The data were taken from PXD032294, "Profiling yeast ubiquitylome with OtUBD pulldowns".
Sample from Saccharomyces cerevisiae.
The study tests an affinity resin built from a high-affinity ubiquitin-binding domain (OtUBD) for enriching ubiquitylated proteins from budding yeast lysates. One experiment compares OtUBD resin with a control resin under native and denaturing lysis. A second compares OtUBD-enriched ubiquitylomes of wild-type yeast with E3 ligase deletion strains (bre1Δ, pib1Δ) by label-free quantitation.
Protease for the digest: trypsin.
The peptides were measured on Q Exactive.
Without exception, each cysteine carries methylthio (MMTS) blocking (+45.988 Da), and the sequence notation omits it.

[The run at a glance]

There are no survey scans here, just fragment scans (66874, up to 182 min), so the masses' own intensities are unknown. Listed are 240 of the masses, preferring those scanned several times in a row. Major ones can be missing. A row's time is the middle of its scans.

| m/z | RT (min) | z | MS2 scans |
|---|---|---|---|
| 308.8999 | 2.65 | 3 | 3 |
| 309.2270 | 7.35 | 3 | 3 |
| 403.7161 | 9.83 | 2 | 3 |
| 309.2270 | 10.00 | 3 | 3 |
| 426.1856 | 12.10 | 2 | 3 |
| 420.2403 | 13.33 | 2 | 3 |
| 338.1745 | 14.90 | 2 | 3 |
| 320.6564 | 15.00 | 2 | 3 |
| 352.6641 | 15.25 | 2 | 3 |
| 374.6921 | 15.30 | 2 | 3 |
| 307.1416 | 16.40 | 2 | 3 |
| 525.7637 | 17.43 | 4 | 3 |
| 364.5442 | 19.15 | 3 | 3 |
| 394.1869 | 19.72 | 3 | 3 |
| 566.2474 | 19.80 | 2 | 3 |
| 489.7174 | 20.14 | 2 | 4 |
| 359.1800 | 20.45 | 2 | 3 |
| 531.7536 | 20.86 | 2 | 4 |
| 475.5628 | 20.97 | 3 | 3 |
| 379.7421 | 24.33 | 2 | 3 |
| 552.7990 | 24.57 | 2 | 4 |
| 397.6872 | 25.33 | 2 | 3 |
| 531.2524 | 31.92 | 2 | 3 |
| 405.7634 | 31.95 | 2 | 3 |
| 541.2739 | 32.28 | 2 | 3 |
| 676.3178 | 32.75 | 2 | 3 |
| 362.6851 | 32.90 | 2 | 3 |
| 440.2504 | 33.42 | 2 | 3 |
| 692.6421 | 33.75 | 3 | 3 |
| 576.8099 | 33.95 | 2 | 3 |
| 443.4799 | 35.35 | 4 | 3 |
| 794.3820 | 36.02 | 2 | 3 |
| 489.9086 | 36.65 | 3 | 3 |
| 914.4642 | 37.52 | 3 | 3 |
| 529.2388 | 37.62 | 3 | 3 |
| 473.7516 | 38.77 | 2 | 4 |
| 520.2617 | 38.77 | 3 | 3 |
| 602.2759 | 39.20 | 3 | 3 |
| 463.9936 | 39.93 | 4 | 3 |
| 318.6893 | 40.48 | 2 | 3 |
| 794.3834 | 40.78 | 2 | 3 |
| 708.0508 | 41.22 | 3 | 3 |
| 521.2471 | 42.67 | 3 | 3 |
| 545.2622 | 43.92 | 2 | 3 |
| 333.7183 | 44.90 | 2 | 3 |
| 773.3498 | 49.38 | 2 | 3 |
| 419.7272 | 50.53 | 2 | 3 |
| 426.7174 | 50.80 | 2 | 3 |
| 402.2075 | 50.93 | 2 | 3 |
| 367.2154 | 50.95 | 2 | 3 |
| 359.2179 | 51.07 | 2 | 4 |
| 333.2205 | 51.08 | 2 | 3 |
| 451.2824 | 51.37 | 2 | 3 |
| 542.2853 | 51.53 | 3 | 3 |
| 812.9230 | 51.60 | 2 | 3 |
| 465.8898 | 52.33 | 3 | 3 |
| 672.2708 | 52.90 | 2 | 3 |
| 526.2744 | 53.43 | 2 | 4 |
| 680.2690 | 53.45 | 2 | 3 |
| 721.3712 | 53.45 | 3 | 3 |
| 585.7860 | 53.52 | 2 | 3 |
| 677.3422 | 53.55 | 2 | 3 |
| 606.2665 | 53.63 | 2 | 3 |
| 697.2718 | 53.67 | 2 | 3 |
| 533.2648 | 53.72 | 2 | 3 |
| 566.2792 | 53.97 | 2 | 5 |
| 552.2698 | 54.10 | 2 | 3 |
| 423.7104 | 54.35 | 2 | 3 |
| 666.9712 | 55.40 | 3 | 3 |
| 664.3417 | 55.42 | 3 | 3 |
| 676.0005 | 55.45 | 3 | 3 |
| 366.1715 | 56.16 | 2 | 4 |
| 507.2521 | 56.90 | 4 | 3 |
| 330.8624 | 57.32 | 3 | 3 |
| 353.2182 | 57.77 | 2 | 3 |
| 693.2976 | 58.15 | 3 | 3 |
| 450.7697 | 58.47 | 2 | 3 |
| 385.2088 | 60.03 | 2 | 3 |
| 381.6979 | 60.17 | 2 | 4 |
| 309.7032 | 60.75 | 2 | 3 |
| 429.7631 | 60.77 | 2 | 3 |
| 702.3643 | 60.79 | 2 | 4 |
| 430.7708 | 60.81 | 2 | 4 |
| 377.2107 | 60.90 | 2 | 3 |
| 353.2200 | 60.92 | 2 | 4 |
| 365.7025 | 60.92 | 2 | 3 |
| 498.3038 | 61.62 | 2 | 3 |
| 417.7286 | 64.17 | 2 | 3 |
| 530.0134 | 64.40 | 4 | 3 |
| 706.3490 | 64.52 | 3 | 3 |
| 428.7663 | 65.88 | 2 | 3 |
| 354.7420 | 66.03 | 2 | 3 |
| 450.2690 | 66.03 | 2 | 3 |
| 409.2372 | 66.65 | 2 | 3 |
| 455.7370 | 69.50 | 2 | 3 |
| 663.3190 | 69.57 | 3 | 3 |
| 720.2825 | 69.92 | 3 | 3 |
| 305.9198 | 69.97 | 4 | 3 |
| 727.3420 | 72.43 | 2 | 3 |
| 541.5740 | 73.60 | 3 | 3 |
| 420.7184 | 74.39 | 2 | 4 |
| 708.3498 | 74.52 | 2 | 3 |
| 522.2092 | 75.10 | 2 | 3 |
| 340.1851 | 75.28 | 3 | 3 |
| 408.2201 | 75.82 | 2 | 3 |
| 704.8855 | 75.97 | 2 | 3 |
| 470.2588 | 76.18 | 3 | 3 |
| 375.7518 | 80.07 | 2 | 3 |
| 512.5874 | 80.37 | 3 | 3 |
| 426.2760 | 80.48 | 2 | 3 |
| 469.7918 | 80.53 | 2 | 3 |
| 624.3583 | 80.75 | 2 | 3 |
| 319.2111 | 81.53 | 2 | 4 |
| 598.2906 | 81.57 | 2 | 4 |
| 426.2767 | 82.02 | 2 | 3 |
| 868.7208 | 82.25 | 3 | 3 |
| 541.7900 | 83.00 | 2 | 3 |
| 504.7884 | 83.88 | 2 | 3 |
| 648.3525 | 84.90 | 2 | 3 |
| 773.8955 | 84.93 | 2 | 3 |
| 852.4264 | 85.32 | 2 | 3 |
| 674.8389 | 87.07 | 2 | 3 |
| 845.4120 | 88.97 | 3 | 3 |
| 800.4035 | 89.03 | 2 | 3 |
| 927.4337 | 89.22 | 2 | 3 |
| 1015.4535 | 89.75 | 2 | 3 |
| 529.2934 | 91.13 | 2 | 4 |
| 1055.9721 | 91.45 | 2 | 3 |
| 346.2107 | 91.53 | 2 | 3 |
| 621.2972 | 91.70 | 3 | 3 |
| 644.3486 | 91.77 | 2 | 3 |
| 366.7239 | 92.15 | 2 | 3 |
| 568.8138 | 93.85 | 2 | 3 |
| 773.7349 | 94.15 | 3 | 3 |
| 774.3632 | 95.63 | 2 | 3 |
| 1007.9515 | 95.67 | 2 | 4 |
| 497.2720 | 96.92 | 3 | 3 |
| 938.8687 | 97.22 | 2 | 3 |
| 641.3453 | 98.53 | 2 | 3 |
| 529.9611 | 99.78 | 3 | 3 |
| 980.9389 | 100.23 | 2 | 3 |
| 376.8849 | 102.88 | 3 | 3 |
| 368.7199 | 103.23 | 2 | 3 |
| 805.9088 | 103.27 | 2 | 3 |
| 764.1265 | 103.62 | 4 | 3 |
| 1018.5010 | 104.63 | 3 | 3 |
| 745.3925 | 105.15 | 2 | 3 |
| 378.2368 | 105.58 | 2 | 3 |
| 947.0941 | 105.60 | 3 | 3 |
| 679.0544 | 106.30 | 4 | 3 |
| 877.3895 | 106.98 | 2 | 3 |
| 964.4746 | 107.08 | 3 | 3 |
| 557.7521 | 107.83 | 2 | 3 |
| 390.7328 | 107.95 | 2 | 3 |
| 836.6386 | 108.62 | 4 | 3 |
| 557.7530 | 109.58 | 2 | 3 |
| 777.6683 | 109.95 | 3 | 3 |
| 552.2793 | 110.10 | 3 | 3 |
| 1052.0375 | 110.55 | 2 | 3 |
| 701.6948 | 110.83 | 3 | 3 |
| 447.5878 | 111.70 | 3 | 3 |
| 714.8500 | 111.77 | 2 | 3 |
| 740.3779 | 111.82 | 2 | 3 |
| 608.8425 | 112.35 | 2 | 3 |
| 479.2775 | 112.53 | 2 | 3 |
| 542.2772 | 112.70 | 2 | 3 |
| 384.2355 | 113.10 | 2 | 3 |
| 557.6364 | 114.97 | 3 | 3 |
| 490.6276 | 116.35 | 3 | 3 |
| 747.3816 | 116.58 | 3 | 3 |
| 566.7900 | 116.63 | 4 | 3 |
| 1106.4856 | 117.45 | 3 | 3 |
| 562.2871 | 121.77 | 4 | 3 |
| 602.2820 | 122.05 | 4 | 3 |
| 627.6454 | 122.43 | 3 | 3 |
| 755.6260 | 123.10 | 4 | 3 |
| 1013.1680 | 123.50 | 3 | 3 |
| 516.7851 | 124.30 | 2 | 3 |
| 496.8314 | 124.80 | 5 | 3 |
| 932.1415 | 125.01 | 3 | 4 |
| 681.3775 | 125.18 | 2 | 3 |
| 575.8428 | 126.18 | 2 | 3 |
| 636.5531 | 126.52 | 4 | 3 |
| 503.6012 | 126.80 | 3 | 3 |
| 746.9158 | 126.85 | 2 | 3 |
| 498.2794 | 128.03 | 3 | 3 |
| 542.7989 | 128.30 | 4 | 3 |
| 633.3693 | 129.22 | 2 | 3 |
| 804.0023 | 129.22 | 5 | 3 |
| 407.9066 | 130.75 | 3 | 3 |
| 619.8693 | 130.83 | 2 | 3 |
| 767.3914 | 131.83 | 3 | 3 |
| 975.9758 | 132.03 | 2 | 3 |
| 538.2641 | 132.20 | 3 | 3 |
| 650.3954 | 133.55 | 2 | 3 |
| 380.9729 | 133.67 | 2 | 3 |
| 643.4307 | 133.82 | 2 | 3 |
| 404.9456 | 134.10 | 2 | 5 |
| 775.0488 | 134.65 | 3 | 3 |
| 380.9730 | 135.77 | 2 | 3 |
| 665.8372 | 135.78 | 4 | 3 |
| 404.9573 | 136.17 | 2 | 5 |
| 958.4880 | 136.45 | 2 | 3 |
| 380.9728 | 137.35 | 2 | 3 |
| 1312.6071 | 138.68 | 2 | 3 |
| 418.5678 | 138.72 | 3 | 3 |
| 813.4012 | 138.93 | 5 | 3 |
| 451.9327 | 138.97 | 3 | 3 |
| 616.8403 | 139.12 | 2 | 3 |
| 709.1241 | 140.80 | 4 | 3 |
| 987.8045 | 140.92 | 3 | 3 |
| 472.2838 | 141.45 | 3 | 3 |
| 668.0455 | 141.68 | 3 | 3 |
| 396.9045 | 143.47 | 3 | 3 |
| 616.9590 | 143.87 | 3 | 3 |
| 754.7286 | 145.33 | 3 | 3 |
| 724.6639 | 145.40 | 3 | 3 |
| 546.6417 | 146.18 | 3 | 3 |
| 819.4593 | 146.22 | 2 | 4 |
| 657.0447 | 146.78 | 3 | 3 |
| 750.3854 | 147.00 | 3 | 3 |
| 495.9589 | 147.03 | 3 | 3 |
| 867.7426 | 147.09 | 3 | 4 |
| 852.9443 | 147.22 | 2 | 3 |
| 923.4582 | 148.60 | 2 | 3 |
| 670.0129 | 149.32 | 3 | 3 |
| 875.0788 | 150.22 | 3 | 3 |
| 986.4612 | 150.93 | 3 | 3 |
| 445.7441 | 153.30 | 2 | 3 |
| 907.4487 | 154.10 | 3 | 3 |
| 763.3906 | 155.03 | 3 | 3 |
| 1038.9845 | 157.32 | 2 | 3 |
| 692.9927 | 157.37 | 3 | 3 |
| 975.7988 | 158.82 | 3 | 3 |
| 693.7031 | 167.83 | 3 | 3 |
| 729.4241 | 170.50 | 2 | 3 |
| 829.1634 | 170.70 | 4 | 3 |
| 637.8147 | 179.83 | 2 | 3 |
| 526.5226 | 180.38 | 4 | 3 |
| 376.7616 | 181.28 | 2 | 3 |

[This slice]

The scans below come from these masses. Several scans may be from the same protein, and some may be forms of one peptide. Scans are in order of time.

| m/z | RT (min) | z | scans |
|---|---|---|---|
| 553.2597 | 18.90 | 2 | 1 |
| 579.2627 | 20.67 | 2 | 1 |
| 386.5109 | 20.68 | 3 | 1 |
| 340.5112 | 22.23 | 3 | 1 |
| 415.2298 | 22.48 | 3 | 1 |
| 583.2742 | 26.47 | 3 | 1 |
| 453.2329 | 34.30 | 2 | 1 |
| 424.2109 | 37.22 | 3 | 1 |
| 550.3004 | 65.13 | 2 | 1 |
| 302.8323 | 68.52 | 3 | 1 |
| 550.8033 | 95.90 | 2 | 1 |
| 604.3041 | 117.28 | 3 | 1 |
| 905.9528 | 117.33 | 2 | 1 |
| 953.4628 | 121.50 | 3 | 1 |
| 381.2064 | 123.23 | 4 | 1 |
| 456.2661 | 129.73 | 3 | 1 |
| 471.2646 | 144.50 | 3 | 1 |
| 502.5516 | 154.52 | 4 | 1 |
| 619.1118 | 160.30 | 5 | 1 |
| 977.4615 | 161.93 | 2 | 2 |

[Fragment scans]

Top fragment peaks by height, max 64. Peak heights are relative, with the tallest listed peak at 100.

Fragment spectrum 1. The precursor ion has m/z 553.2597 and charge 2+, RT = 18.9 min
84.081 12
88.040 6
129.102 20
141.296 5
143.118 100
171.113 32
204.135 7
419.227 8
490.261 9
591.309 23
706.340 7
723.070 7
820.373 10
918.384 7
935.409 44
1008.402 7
What each peak is: 204.135 -> y2+ +GK; 419.227 -> y5+ +GSA; 490.261 -> y6+ +A; 591.309 -> y7+ +T; 706.340 -> y8+ +D; 820.373 -> y9+ +N; 935.409 -> y10+ +D; 171.113 -> b2+ +AV; 129.102 -> y1-H2O+; 918.384 -> y10-NH3+; 143.118 -> a2+; 84.081 -> immonium K-NH3; 88.040 -> immonium D
Leading candidate: AVDNDTAGSAGK
Estimated probability: 0.99

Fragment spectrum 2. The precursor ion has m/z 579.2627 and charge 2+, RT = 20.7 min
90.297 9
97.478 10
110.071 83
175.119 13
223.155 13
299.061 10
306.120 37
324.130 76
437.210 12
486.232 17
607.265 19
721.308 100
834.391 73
What each peak is: 175.119 -> y1+ +R; 607.265 -> y5+; 721.308 -> y6+ +N; 834.391 -> y7+ +I; 486.232 -> y8++ +H; 324.130 -> b3+ +GEH; 437.210 -> b4+ +I; 306.120 -> b3-H2O+; 110.071 -> immonium H
Leading candidate: GEHINSTEDR
Estimated probability: 0.99

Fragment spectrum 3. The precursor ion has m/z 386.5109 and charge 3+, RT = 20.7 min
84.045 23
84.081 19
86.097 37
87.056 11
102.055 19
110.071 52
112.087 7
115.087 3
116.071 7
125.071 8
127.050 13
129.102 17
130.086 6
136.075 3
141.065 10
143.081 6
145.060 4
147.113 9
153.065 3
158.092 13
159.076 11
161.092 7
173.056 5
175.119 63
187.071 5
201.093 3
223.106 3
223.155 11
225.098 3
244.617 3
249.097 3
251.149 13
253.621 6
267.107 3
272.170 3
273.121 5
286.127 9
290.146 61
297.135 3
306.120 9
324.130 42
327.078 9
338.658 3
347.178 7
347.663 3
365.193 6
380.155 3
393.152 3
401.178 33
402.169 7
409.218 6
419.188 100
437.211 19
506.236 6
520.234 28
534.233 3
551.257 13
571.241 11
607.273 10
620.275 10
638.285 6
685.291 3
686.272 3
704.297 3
The same neutral mass as scan 2, in a different charge state and at about the same time. Shared peaks include that scan's b3+, b4+, y1+ and y5+.
What each peak is: 175.119 -> y1+ +R; 290.146 -> y2+ +D; 419.188 -> y3+ +E; 520.234 -> y4+ +T; 607.273 -> y5+ +S; 187.071 -> b2+ +GE; 324.130 -> b3+ +H; 437.211 -> b4+ +I; 551.257 -> b5+ +N; 638.285 -> b6+ +S; 158.092 -> y1-NH3+; 273.121 -> y2-NH3+; 401.178 -> y3-H2O+; 201.093 -> y3-H2O++; 306.120 -> b3-H2O+; 534.233 -> b5-NH3+; 620.275 -> b6-H2O+; 159.076 -> a2+; 409.218 -> a4+; 223.155 -> int(HI-CO); 249.097 -> int(EH-H2O); 251.149 -> int(HI); 267.107 -> int(EH); 365.193 -> int(HIN); 84.045 -> immonium E-H2O; 86.097 -> immonium L/I; 87.056 -> immonium N; 102.055 -> immonium E; 110.071 -> immonium H; 112.087 -> immonium R-NH3
Leading candidate: GEHINSTEDR
Estimated probability: 0.99

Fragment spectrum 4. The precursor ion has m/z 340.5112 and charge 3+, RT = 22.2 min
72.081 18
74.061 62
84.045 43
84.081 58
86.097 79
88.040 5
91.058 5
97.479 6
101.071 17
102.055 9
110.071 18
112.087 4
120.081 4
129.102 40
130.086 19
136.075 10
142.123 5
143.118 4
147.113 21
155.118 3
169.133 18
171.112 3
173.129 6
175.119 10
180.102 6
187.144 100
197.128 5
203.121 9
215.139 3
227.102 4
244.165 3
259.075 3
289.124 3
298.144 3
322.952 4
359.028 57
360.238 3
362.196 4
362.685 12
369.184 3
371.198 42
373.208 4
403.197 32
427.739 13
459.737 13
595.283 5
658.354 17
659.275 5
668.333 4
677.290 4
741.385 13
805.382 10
What each peak is: 147.113 -> y1+ +K; 74.061 -> y1++; 373.208 -> y3+ +PE; 658.354 -> y5+ +ER; 805.382 -> y6+ +M(+15.99); 403.197 -> y6++; 459.737 -> y7++ +I; 215.139 -> b2+ +TI; 129.102 -> y1-H2O+; 130.086 -> y1-NH3+; 741.385 -> y6-CH4SO+; 371.198 -> y6-CH4SO++; 427.739 -> y7-CH4SO++; 197.128 -> b2-H2O+; 187.144 -> a2+; 227.102 -> int(PE); 84.045 -> immonium E-H2O; 84.081 -> immonium K-NH3; 86.097 -> immonium L/I; 102.055 -> immonium E; 112.087 -> immonium R-NH3
Leading candidate: TIM(+15.99)ERPEK
Estimated probability: 0.99

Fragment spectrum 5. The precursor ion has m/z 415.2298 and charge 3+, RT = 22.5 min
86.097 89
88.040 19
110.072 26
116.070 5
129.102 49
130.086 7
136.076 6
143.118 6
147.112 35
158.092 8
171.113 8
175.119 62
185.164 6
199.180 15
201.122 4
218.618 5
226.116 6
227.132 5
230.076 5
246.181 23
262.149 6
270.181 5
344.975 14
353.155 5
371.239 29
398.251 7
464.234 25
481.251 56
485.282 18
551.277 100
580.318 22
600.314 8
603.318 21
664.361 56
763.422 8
What each peak is: 175.119 -> y1+ +R; 262.149 -> y2+ +S; 551.277 -> y5+ +STT; 664.361 -> y6+ +I; 763.422 -> y7+ +V; 481.251 -> b4+; 580.318 -> b5+ +V; 158.092 -> y1-NH3+; 226.116 -> b2-NH3+; 201.122 -> int(IS); 353.155 -> int(NTH); 86.097 -> immonium L/I; 110.072 -> immonium H
Leading candidate: KNTHVISTTSR
Estimated probability: 0.99

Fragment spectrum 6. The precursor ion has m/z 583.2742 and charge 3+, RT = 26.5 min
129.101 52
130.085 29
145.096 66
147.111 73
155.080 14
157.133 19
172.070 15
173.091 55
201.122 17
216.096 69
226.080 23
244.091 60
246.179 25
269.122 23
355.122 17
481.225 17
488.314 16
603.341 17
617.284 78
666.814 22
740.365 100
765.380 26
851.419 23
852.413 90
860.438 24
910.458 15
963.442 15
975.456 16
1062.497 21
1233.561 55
What each peak is: 147.111 -> y1+ +K; 246.179 -> y2+ +V; 488.314 -> y4+ +NK; 603.341 -> y5+ +D; 860.438 -> y7+ +EQ; 975.456 -> y8+ +D; 1062.497 -> y9+ +S; 1233.561 -> y11+ +GN; 617.284 -> y11++; 666.814 -> y12++ +V; 173.091 -> b2+ +AT; 129.101 -> y1-H2O+; 130.085 -> y1-NH3+; 155.080 -> b2-H2O+; 269.122 -> b3-H2O+; 145.096 -> a2+; 172.070 -> int(GN); 216.096 -> int(TN); 226.080 -> int(NE-H2O); 244.091 -> int(NE)
Leading candidate: ATNEVGNSDEQDNKVK
Estimated probability: 0.99

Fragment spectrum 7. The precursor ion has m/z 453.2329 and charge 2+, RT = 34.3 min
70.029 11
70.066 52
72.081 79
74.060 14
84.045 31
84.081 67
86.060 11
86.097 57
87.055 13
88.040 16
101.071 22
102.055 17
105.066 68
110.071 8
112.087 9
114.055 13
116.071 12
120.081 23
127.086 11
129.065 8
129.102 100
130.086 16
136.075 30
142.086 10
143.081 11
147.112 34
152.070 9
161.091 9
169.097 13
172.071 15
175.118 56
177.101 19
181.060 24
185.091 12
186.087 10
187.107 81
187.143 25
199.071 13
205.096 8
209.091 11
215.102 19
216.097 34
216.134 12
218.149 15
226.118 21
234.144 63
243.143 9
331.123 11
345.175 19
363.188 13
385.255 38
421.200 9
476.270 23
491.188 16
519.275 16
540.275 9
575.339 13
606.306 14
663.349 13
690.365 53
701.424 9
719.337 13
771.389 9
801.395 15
What each peak is: 147.112 -> y1+ +K; 234.144 -> y2+ +S; 363.188 -> y3+ +E; 476.270 -> y4+ +L; 575.339 -> y5+ +V; 690.365 -> y6+ +D; 216.097 -> b2+ +SQ; 331.123 -> b3+ +D; 129.102 -> y1-H2O+; 130.086 -> y1-NH3+; 216.134 -> y2-H2O+; 345.175 -> y3-H2O+; 801.395 -> y7-NH3+; 199.071 -> b2-NH3+; 72.081 -> immonium V; 84.045 -> immonium E-H2O; 84.081 -> immonium K-NH3; 86.097 -> immonium L/I; 88.040 -> immonium D; 101.071 -> immonium Q; 102.055 -> immonium E
Leading candidate: SQDVLESK
Estimated probability: 0.99

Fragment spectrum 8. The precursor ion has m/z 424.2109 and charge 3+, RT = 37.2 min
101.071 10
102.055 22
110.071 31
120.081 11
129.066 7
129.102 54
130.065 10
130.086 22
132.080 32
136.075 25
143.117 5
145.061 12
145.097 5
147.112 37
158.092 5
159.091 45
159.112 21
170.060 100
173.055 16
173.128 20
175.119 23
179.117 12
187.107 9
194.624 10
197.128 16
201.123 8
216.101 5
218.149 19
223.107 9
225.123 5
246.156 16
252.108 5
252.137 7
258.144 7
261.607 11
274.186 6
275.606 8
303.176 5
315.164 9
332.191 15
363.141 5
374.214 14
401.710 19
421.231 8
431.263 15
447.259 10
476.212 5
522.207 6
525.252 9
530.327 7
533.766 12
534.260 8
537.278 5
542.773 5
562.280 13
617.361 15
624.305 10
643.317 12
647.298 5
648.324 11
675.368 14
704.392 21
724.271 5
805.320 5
What each peak is: 147.112 -> y1+ +K; 218.149 -> y2+ +A; 332.191 -> y3+ +N; 431.263 -> y4+ +V; 530.327 -> y5+ +V; 617.361 -> y6+ +S; 704.392 -> y7+ +S; 421.231 -> y8++ +H; 542.773 -> y10++ +EN; 129.102 -> y1-H2O+; 130.086 -> y1-NH3+; 201.123 -> y2-NH3+; 315.164 -> y3-NH3+; 533.766 -> y10-H2O++; 534.260 -> y10-NH3++; 275.606 -> b4-NH3++; 724.271 -> b6-NH3+; 102.055 -> immonium E; 110.071 -> immonium H; 159.091 -> immonium W
Leading candidate: WENHSSVVNAK
Estimated probability: 0.99

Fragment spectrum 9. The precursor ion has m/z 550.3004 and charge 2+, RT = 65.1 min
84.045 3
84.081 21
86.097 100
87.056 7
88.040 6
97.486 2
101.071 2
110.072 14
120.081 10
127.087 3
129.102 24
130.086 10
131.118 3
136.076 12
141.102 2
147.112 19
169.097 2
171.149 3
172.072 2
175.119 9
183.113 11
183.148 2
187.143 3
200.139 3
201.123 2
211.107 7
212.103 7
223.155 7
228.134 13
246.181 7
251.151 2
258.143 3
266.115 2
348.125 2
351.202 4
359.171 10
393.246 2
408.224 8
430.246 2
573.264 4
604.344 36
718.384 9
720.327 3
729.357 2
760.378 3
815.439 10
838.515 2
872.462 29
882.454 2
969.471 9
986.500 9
What each peak is: 147.112 -> y1+ +K; 246.181 -> y2+ +V; 393.246 -> y3+ +F; 604.344 -> y5+ +PN; 718.384 -> y6+ +N; 815.439 -> y7+ +P; 408.224 -> y7++; 872.462 -> y8+ +G; 986.500 -> y9+ +N; 228.134 -> b2+ +IN; 129.102 -> y1-H2O+; 130.086 -> y1-NH3+; 969.471 -> y9-NH3+; 211.107 -> b2-NH3+; 200.139 -> a2+; 172.072 -> int(NG); 212.103 -> int(PN); 359.171 -> int(PNF); 84.081 -> immonium K-NH3; 86.097 -> immonium L/I; 87.056 -> immonium N; 120.081 -> immonium F
Leading candidate: INGPNPNFVK
Estimated probability: 0.99

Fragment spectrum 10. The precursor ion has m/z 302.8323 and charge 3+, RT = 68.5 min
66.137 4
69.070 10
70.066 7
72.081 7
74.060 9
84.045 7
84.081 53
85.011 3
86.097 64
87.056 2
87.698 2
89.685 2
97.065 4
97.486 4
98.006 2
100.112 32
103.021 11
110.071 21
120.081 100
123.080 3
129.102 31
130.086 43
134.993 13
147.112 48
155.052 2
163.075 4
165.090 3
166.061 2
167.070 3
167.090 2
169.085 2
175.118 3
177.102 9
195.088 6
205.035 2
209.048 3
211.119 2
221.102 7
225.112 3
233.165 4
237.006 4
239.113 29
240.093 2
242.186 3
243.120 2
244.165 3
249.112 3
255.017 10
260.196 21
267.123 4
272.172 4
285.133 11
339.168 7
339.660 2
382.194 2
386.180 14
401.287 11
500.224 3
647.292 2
What each peak is: 147.112 -> y1+ +K; 74.060 -> y1++; 260.196 -> y2+ +I; 239.113 -> b2+ +TH; 386.180 -> b3+ +F; 500.224 -> b4+ +N; 647.292 -> b5+ +F; 129.102 -> y1-H2O+; 130.086 -> y1-NH3+; 242.186 -> y2-H2O+; 221.102 -> b2-H2O+; 211.119 -> a2+; 285.133 -> int(HF); 84.081 -> immonium K-NH3; 86.097 -> immonium L/I; 87.056 -> immonium N; 110.071 -> immonium H; 120.081 -> immonium F
Leading candidate: THFNFIK
Estimated probability: 0.98

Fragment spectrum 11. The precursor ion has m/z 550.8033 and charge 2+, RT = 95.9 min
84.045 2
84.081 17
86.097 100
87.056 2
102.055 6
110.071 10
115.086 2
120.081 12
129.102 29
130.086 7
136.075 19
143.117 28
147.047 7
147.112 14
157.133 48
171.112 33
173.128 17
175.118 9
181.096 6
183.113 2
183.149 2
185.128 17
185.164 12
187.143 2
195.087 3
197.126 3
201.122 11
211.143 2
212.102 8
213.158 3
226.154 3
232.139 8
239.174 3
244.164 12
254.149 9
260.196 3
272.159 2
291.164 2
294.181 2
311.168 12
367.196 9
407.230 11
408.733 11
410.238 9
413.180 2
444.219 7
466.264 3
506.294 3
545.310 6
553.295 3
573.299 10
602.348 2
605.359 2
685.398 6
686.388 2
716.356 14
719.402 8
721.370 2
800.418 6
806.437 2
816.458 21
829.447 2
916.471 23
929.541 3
What each peak is: 147.112 -> y1+ +K; 367.196 -> y3+ +GY; 466.264 -> y4+ +V; 553.295 -> y5+ +S; 716.356 -> y6+ +Y; 829.447 -> y7+ +L; 916.471 -> y8+ +S; 185.128 -> b2+ +AI; 272.159 -> b3+ +S; 129.102 -> y1-H2O+; 130.086 -> y1-NH3+; 254.149 -> b3-H2O+; 157.133 -> a2+; 244.164 -> a3+; 173.128 -> int(IS-CO); 183.113 -> int(IS-H2O); 201.122 -> int(IS); 84.081 -> immonium K-NH3; 86.097 -> immonium L/I; 136.075 -> immonium Y
Leading candidate: AISLYSVGYK
Estimated probability: 0.99

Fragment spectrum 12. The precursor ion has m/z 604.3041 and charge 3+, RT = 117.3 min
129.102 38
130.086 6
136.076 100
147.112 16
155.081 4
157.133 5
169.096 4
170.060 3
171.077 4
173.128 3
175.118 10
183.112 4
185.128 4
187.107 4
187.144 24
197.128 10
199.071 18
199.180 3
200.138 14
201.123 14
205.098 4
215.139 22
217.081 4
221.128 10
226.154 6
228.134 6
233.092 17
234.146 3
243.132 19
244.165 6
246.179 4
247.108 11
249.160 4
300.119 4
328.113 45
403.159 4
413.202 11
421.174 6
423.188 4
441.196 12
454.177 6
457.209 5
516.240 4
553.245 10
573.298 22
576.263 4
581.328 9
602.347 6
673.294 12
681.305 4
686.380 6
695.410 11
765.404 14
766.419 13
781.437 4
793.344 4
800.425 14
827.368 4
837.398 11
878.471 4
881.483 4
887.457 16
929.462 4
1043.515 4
What each peak is: 147.112 -> y1+ +K; 244.165 -> y2+ +P; 573.298 -> y5+ +TNN; 686.380 -> y6+ +L; 800.425 -> y7+ +N; 887.457 -> y8+ +S; 421.174 -> b3+ +QYE; 129.102 -> y1-H2O+; 130.086 -> y1-NH3+; 226.154 -> y2-H2O+; 403.159 -> b3-H2O+; 516.240 -> b4-H2O+; 793.344 -> b6-H2O+; 136.076 -> immonium Y
Leading candidate: QYELYNLSNLTNNPK
Estimated probability: 0.99

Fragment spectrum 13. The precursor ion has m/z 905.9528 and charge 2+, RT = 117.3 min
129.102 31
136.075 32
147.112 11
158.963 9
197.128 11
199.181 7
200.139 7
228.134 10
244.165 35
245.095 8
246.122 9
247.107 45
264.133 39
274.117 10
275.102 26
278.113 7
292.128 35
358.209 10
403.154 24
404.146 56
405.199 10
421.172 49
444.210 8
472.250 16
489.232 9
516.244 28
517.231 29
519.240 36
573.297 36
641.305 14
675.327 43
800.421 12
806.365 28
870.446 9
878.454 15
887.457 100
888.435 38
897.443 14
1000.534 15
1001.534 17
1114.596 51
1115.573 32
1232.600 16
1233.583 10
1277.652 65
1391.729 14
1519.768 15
The same neutral mass as scan 12, at another charge and at about the same time. The peaks in common include scan 12's b3+, y1+, y2+, y5+, y7+ and y8+.
What each peak is: 147.112 -> y1+ +K; 244.165 -> y2+ +P; 358.209 -> y3+ +N; 472.250 -> y4+ +N; 573.297 -> y5+ +T; 800.421 -> y7+ +NL; 887.457 -> y8+ +S; 1000.534 -> y9+ +L; 1114.596 -> y10+ +N; 1277.652 -> y11+ +Y; 1519.768 -> y13+ +EL; 292.128 -> b2+ +QY; 421.172 -> b3+ +E; 129.102 -> y1-H2O+; 274.117 -> b2-H2O+; 275.102 -> b2-NH3+; 403.154 -> b3-H2O+; 404.146 -> b3-NH3+; 516.244 -> b4-H2O+; 517.231 -> b4-NH3+; 264.133 -> a2+; 897.443 -> parent-NH3++; 200.139 -> int(NL-CO); 228.134 -> int(NL); 278.113 -> int(YN); 136.075 -> immonium Y; 1001.534 -> y9+ M+1
Leading candidate: QYELYNLSNLTNNPK
Estimated probability: 0.99

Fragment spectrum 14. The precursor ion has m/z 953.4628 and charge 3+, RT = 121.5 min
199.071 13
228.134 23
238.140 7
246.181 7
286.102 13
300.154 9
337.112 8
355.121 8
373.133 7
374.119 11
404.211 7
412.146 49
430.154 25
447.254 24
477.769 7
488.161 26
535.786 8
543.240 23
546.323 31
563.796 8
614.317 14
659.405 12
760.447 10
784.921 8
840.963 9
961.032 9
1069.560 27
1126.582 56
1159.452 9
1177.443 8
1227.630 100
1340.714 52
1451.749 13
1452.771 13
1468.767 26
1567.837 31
What each peak is: 246.181 -> y2+ +VK; 447.254 -> y4+ +NS; 546.323 -> y5+ +V; 659.405 -> y6+ +I; 760.447 -> y7+ +T; 477.769 -> y9++ +GH; 1069.560 -> y10+ +N(+0.98); 1126.582 -> y11+ +G; 563.796 -> y11++; 1227.630 -> y12+ +T; 614.317 -> y12++; 1340.714 -> y13+ +L; 1468.767 -> y14+ +Q; 1567.837 -> y15+ +V; 840.963 -> y16++ +I; 1177.443 -> b11+; 1451.749 -> y14-NH3+; 199.071 -> b2-H2O+; 286.102 -> b3-H2O+; 373.133 -> b4-H2O+; 430.154 -> b5-H2O+; 543.240 -> b6-H2O+; 228.134 -> int(VQ); 300.154 -> int(GLE); 374.119 -> int(DEE); 488.161 -> int(ENDE)
Leading candidate: ESSSGLENDEEIVQLTGN(+0.98)GHTIVNSVK selected as M+1
Estimated probability: 0.90

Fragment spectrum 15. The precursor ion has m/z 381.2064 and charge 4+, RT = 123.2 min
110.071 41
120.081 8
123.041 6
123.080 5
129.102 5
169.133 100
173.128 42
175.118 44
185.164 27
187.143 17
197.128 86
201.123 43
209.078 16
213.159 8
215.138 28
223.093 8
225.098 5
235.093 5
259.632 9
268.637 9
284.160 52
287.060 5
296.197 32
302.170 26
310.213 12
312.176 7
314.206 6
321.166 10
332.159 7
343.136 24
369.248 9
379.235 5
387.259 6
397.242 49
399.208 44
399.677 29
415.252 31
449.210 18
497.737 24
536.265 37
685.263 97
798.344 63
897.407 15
What each peak is: 175.118 -> y1+ +R; 312.176 -> y2+ +H; 399.208 -> y3+ +S; 536.265 -> y4+ +H; 268.637 -> y4++; 685.263 -> y5+ +C; 343.136 -> y5++; 798.344 -> y6+ +I; 399.677 -> y6++; 897.407 -> y7+ +V; 449.210 -> y7++; 497.737 -> y8++ +P; 332.159 -> y8+++; 201.123 -> b2+ +IS; 314.206 -> b3+ +L; 415.252 -> b4+ +T; 259.632 -> y4-H2O++; 296.197 -> b3-H2O+; 397.242 -> b4-H2O+; 173.128 -> a2+; 387.259 -> a4+; 169.133 -> int(PV-CO); 185.164 -> int(VI-CO); 187.143 -> int(LT-CO); 197.128 -> int(PV); 213.159 -> int(VI); 215.138 -> int(LT); 225.098 -> int(HS); 284.160 -> int(SLT-H2O); 287.060 -> int(CH); 302.170 -> int(SLT); 310.213 -> int(IPV); 110.071 -> immonium H
Leading candidate: ISLTIPVICHSHR
Estimated probability: 0.99

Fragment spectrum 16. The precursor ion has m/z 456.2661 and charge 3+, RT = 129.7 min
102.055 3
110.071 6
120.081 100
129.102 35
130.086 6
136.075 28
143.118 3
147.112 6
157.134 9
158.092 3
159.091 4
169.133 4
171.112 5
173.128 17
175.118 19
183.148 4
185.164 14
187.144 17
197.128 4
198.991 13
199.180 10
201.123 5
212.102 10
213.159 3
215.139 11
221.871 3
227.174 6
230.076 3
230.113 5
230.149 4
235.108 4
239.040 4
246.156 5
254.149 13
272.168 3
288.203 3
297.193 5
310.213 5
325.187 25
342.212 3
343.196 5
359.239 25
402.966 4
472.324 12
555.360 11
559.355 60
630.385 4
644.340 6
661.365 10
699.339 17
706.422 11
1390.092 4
What each peak is: 175.118 -> y1+ +R; 246.156 -> y2+ +A; 359.239 -> y3+ +L; 472.324 -> y4+ +I; 559.355 -> y5+ +S; 706.422 -> y6+ +F; 230.149 -> b2+ +TK; 661.365 -> b6+; 158.092 -> y1-NH3+; 342.212 -> y3-NH3+; 644.340 -> b6-NH3+; 173.128 -> int(SI-CO); 199.180 -> int(IL-CO); 201.123 -> int(SI); 227.174 -> int(IL); 235.108 -> int(FS); 120.081 -> immonium F
Leading candidate: TKVFNAFSILAR
Estimated probability: 0.99

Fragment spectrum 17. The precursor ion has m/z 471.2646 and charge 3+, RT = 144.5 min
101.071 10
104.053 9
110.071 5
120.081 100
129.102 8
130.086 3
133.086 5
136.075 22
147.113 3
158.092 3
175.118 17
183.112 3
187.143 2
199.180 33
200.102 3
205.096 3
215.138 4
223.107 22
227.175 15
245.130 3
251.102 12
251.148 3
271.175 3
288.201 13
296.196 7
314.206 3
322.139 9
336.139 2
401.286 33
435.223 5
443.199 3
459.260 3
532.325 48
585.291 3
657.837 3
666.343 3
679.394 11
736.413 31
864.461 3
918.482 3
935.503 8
What each peak is: 175.118 -> y1+ +R; 288.201 -> y2+ +I; 401.286 -> y3+ +L; 532.325 -> y4+ +M; 679.394 -> y5+ +F; 736.413 -> y6+ +G; 935.503 -> y8+ +AQ; 227.175 -> b2+ +II; 314.206 -> b3+ +S; 158.092 -> y1-NH3+; 271.175 -> y2-NH3+; 918.482 -> y8-NH3+; 296.196 -> b3-H2O+; 459.260 -> b4-H2O+; 199.180 -> a2+; 200.102 -> int(AQ); 205.096 -> int(GF); 223.107 -> int(SY-CO); 245.130 -> int(ML); 251.102 -> int(SY); 322.139 -> int(SYA); 336.139 -> int(GFM); 435.223 -> int(ISYA); 101.071 -> immonium Q; 104.053 -> immonium M; 120.081 -> immonium F; 136.075 -> immonium Y
Leading candidate: IISYAQGFMLIR
Estimated probability: 0.99

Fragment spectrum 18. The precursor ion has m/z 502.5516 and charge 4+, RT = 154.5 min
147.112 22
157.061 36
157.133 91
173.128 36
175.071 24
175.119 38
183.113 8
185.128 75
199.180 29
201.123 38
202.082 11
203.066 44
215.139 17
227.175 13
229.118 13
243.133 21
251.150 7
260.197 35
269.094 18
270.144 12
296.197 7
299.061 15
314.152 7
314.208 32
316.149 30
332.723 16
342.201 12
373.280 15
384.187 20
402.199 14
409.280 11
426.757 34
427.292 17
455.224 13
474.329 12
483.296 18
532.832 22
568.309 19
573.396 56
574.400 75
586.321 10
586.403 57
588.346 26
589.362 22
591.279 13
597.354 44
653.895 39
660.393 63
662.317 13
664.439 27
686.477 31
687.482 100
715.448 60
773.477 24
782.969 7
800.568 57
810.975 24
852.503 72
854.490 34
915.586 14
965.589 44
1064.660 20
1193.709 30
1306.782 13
What each peak is: 175.119 -> y1+ +R; 586.403 -> y5+; 715.448 -> y6+ +E; 852.503 -> y7+ +H; 426.757 -> y7++; 965.589 -> y8+ +L; 483.296 -> y8++; 1064.660 -> y9+ +V; 532.832 -> y9++; 1193.709 -> y10+ +E; 597.354 -> y10++; 1306.782 -> y11+ +I; 653.895 -> y11++; 810.975 -> y15++; 854.490 -> y16++ +S; 185.128 -> b2+ +IA; 586.321 -> b7+; 588.346 -> y10-H2O++; 568.309 -> b7-H2O+; 157.133 -> a2+; 173.128 -> int(LS-CO); 183.113 -> int(LS-H2O); 199.180 -> int(LI-CO); 201.123 -> int(LS); 202.082 -> int(SGG); 215.139 -> int(IE-CO); 227.175 -> int(LI); 229.118 -> int(EV); 243.133 -> int(IE); 251.150 -> int(LH); 296.197 -> int(SLI-H2O); 314.208 -> int(SLI); 342.201 -> int(IEV)
Leading candidate: IALSGGSLIEVLHEGLLKR selected as M+2
Estimated probability: 0.99

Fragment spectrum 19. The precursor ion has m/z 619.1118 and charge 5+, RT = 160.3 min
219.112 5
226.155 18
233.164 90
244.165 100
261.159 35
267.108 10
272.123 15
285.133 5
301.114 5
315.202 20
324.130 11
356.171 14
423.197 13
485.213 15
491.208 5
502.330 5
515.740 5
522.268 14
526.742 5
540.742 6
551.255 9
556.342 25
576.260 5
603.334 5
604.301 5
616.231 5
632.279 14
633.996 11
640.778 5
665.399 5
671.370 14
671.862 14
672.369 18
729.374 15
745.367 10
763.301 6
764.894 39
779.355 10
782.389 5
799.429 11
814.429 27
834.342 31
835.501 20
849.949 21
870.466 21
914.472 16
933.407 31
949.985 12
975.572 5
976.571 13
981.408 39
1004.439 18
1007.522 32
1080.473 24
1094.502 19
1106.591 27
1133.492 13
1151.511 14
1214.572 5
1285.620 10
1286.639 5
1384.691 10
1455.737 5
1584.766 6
What each peak is: 244.165 -> y2+ +PK; 315.202 -> y3+ +A; 556.342 -> y6+ +GAL; 671.370 -> y7+ +D; 799.429 -> y8+ +Q; 870.466 -> y9+ +A; 1007.522 -> y10+ +H; 1106.591 -> y11+ +V; 603.334 -> y12++ +V; 671.862 -> y13++ +H; 729.374 -> y14++ +D; 764.894 -> y15++ +A; 814.429 -> y16++ +V; 849.949 -> y17++ +A; 914.472 -> y18++ +E; 949.985 -> y19++ +A; 261.159 -> b2+ +IF; 745.367 -> b6+; 1094.502 -> b9+ +FSD; 226.155 -> y2-H2O+; 233.164 -> a2+; 219.112 -> int(FA); 267.108 -> int(HE); 272.123 -> int(AEA); 285.133 -> int(FH); 301.114 -> int(QDG); 324.130 -> int(ADH); 356.171 -> int(AFH); 423.197 -> int(VADH); 485.213 -> int(AFHE); 672.369 -> y13++ M+1
Leading candidate: IFAFHEFSDVAEAVADHVVHAQDGALAPK
Estimated probability: 0.99

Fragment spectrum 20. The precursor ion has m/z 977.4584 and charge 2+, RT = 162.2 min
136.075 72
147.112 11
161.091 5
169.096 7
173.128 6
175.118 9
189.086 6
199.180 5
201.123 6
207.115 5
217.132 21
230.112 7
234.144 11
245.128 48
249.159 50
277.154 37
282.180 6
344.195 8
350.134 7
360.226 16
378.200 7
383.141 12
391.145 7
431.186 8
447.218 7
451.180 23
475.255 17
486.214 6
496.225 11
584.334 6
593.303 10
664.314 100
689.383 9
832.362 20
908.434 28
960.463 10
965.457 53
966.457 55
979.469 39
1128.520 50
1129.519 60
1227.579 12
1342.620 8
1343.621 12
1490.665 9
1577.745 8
What each peak is: 147.112 -> y1+ +K; 234.144 -> y2+ +S; 383.141 -> y3+ +C; 496.225 -> y4+ +L; 664.314 -> y6+ +PA; 908.434 -> y8+ +PF; 965.457 -> y9+ +G; 1128.520 -> y10+ +Y; 1227.579 -> y11+ +V; 1342.620 -> y12+ +D; 277.154 -> b2+ +YL; 378.200 -> b3+ +T; 447.218 -> b4-H2O+; 249.159 -> a2+; 161.091 -> int(TS-CO); 169.096 -> int(PA); 189.086 -> int(TS); 217.132 -> int(PF-CO); 245.128 -> int(PF); 282.180 -> int(PAL); 350.134 -> int(SFD); 451.180 -> int(TSFD); 136.075 -> immonium Y; 966.457 -> y9+ M+1; 1129.519 -> y10+ M+1; 1343.621 -> y12+ M+1
Leading candidate: YLTSFDVYGPFPALCSK
Estimated probability: 0.99

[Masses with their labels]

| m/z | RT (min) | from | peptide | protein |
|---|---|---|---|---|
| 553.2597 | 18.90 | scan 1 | AVDNDTAGSAGK | IST2 |
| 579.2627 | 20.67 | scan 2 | GEHINSTEDR | PGI1 |
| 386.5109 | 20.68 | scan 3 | GEHINSTEDR | PGI1 |
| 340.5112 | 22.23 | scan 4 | TIM(+15.99)ERPEK | SOL2 (or a close relative) |
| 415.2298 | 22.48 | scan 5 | KNTHVISTTSR | FUN30 |
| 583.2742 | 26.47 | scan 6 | ATNEVGNSDEQDNKVK | MON2 |
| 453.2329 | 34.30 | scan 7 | SQDVLESK | FUN30 |
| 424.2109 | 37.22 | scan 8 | WENHSSVVNAK | IST2 |
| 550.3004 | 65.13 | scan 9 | INGPNPNFVK | IST2 |
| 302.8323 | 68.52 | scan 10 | THFNFIK | RFA1 |
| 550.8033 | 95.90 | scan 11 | AISLYSVGYK | NGL2 |
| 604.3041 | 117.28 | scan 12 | QYELYNLSNLTNNPK | IST2 |
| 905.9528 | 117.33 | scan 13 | QYELYNLSNLTNNPK | IST2 |
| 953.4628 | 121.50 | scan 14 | ESSSGLENDEEIVQLTGN(+0.98)GHTIVNSVK selected as M+1 | MRS6 |
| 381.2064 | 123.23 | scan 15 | ISLTIPVICHSHR | SOL2 (or a close relative) |
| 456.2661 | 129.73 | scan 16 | TKVFNAFSILAR | IST2 |
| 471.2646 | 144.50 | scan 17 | IISYAQGFMLIR | GND1 (or a close relative) |
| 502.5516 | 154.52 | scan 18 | IALSGGSLIEVLHEGLLKR selected as M+2 | SOL2 |
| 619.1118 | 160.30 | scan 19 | IFAFHEFSDVAEAVADHVVHAQDGALAPK | SOL2 |
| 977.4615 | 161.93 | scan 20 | YLTSFDVYGPFPALCSK | MRS6 |

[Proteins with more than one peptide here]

- Scans 1, 8, 9, 12, 13 and 16: 5 peptides of Increased sodium tolerance protein 2 (IST2, P38250). These scans cover residues 105-119, 285-295, 334-345, 393-402 and 696-707 of its 946 residues.
- Scans 4, 15, 18 and 19: 4 peptides of 6-phosphogluconolactonase-like protein 2 (SOL2, P37262). These scans cover residues 8-36, 90-108, 238-250 and 266-273 of its 315 residues. 2 of the peptides could also come from a close relative.
- Scans 5 and 7: 2 peptides of ATP-dependent helicase FUN30 (FUN30, P31380). These scans cover residues 539-549 and 1103-1110 of its 1131 residues.
- Scans 14 and 20: 2 peptides of Rab proteins geranylgeranyltransferase component A (MRS6, P32864). These scans cover residues 264-280 and 440-466 of its 603 residues.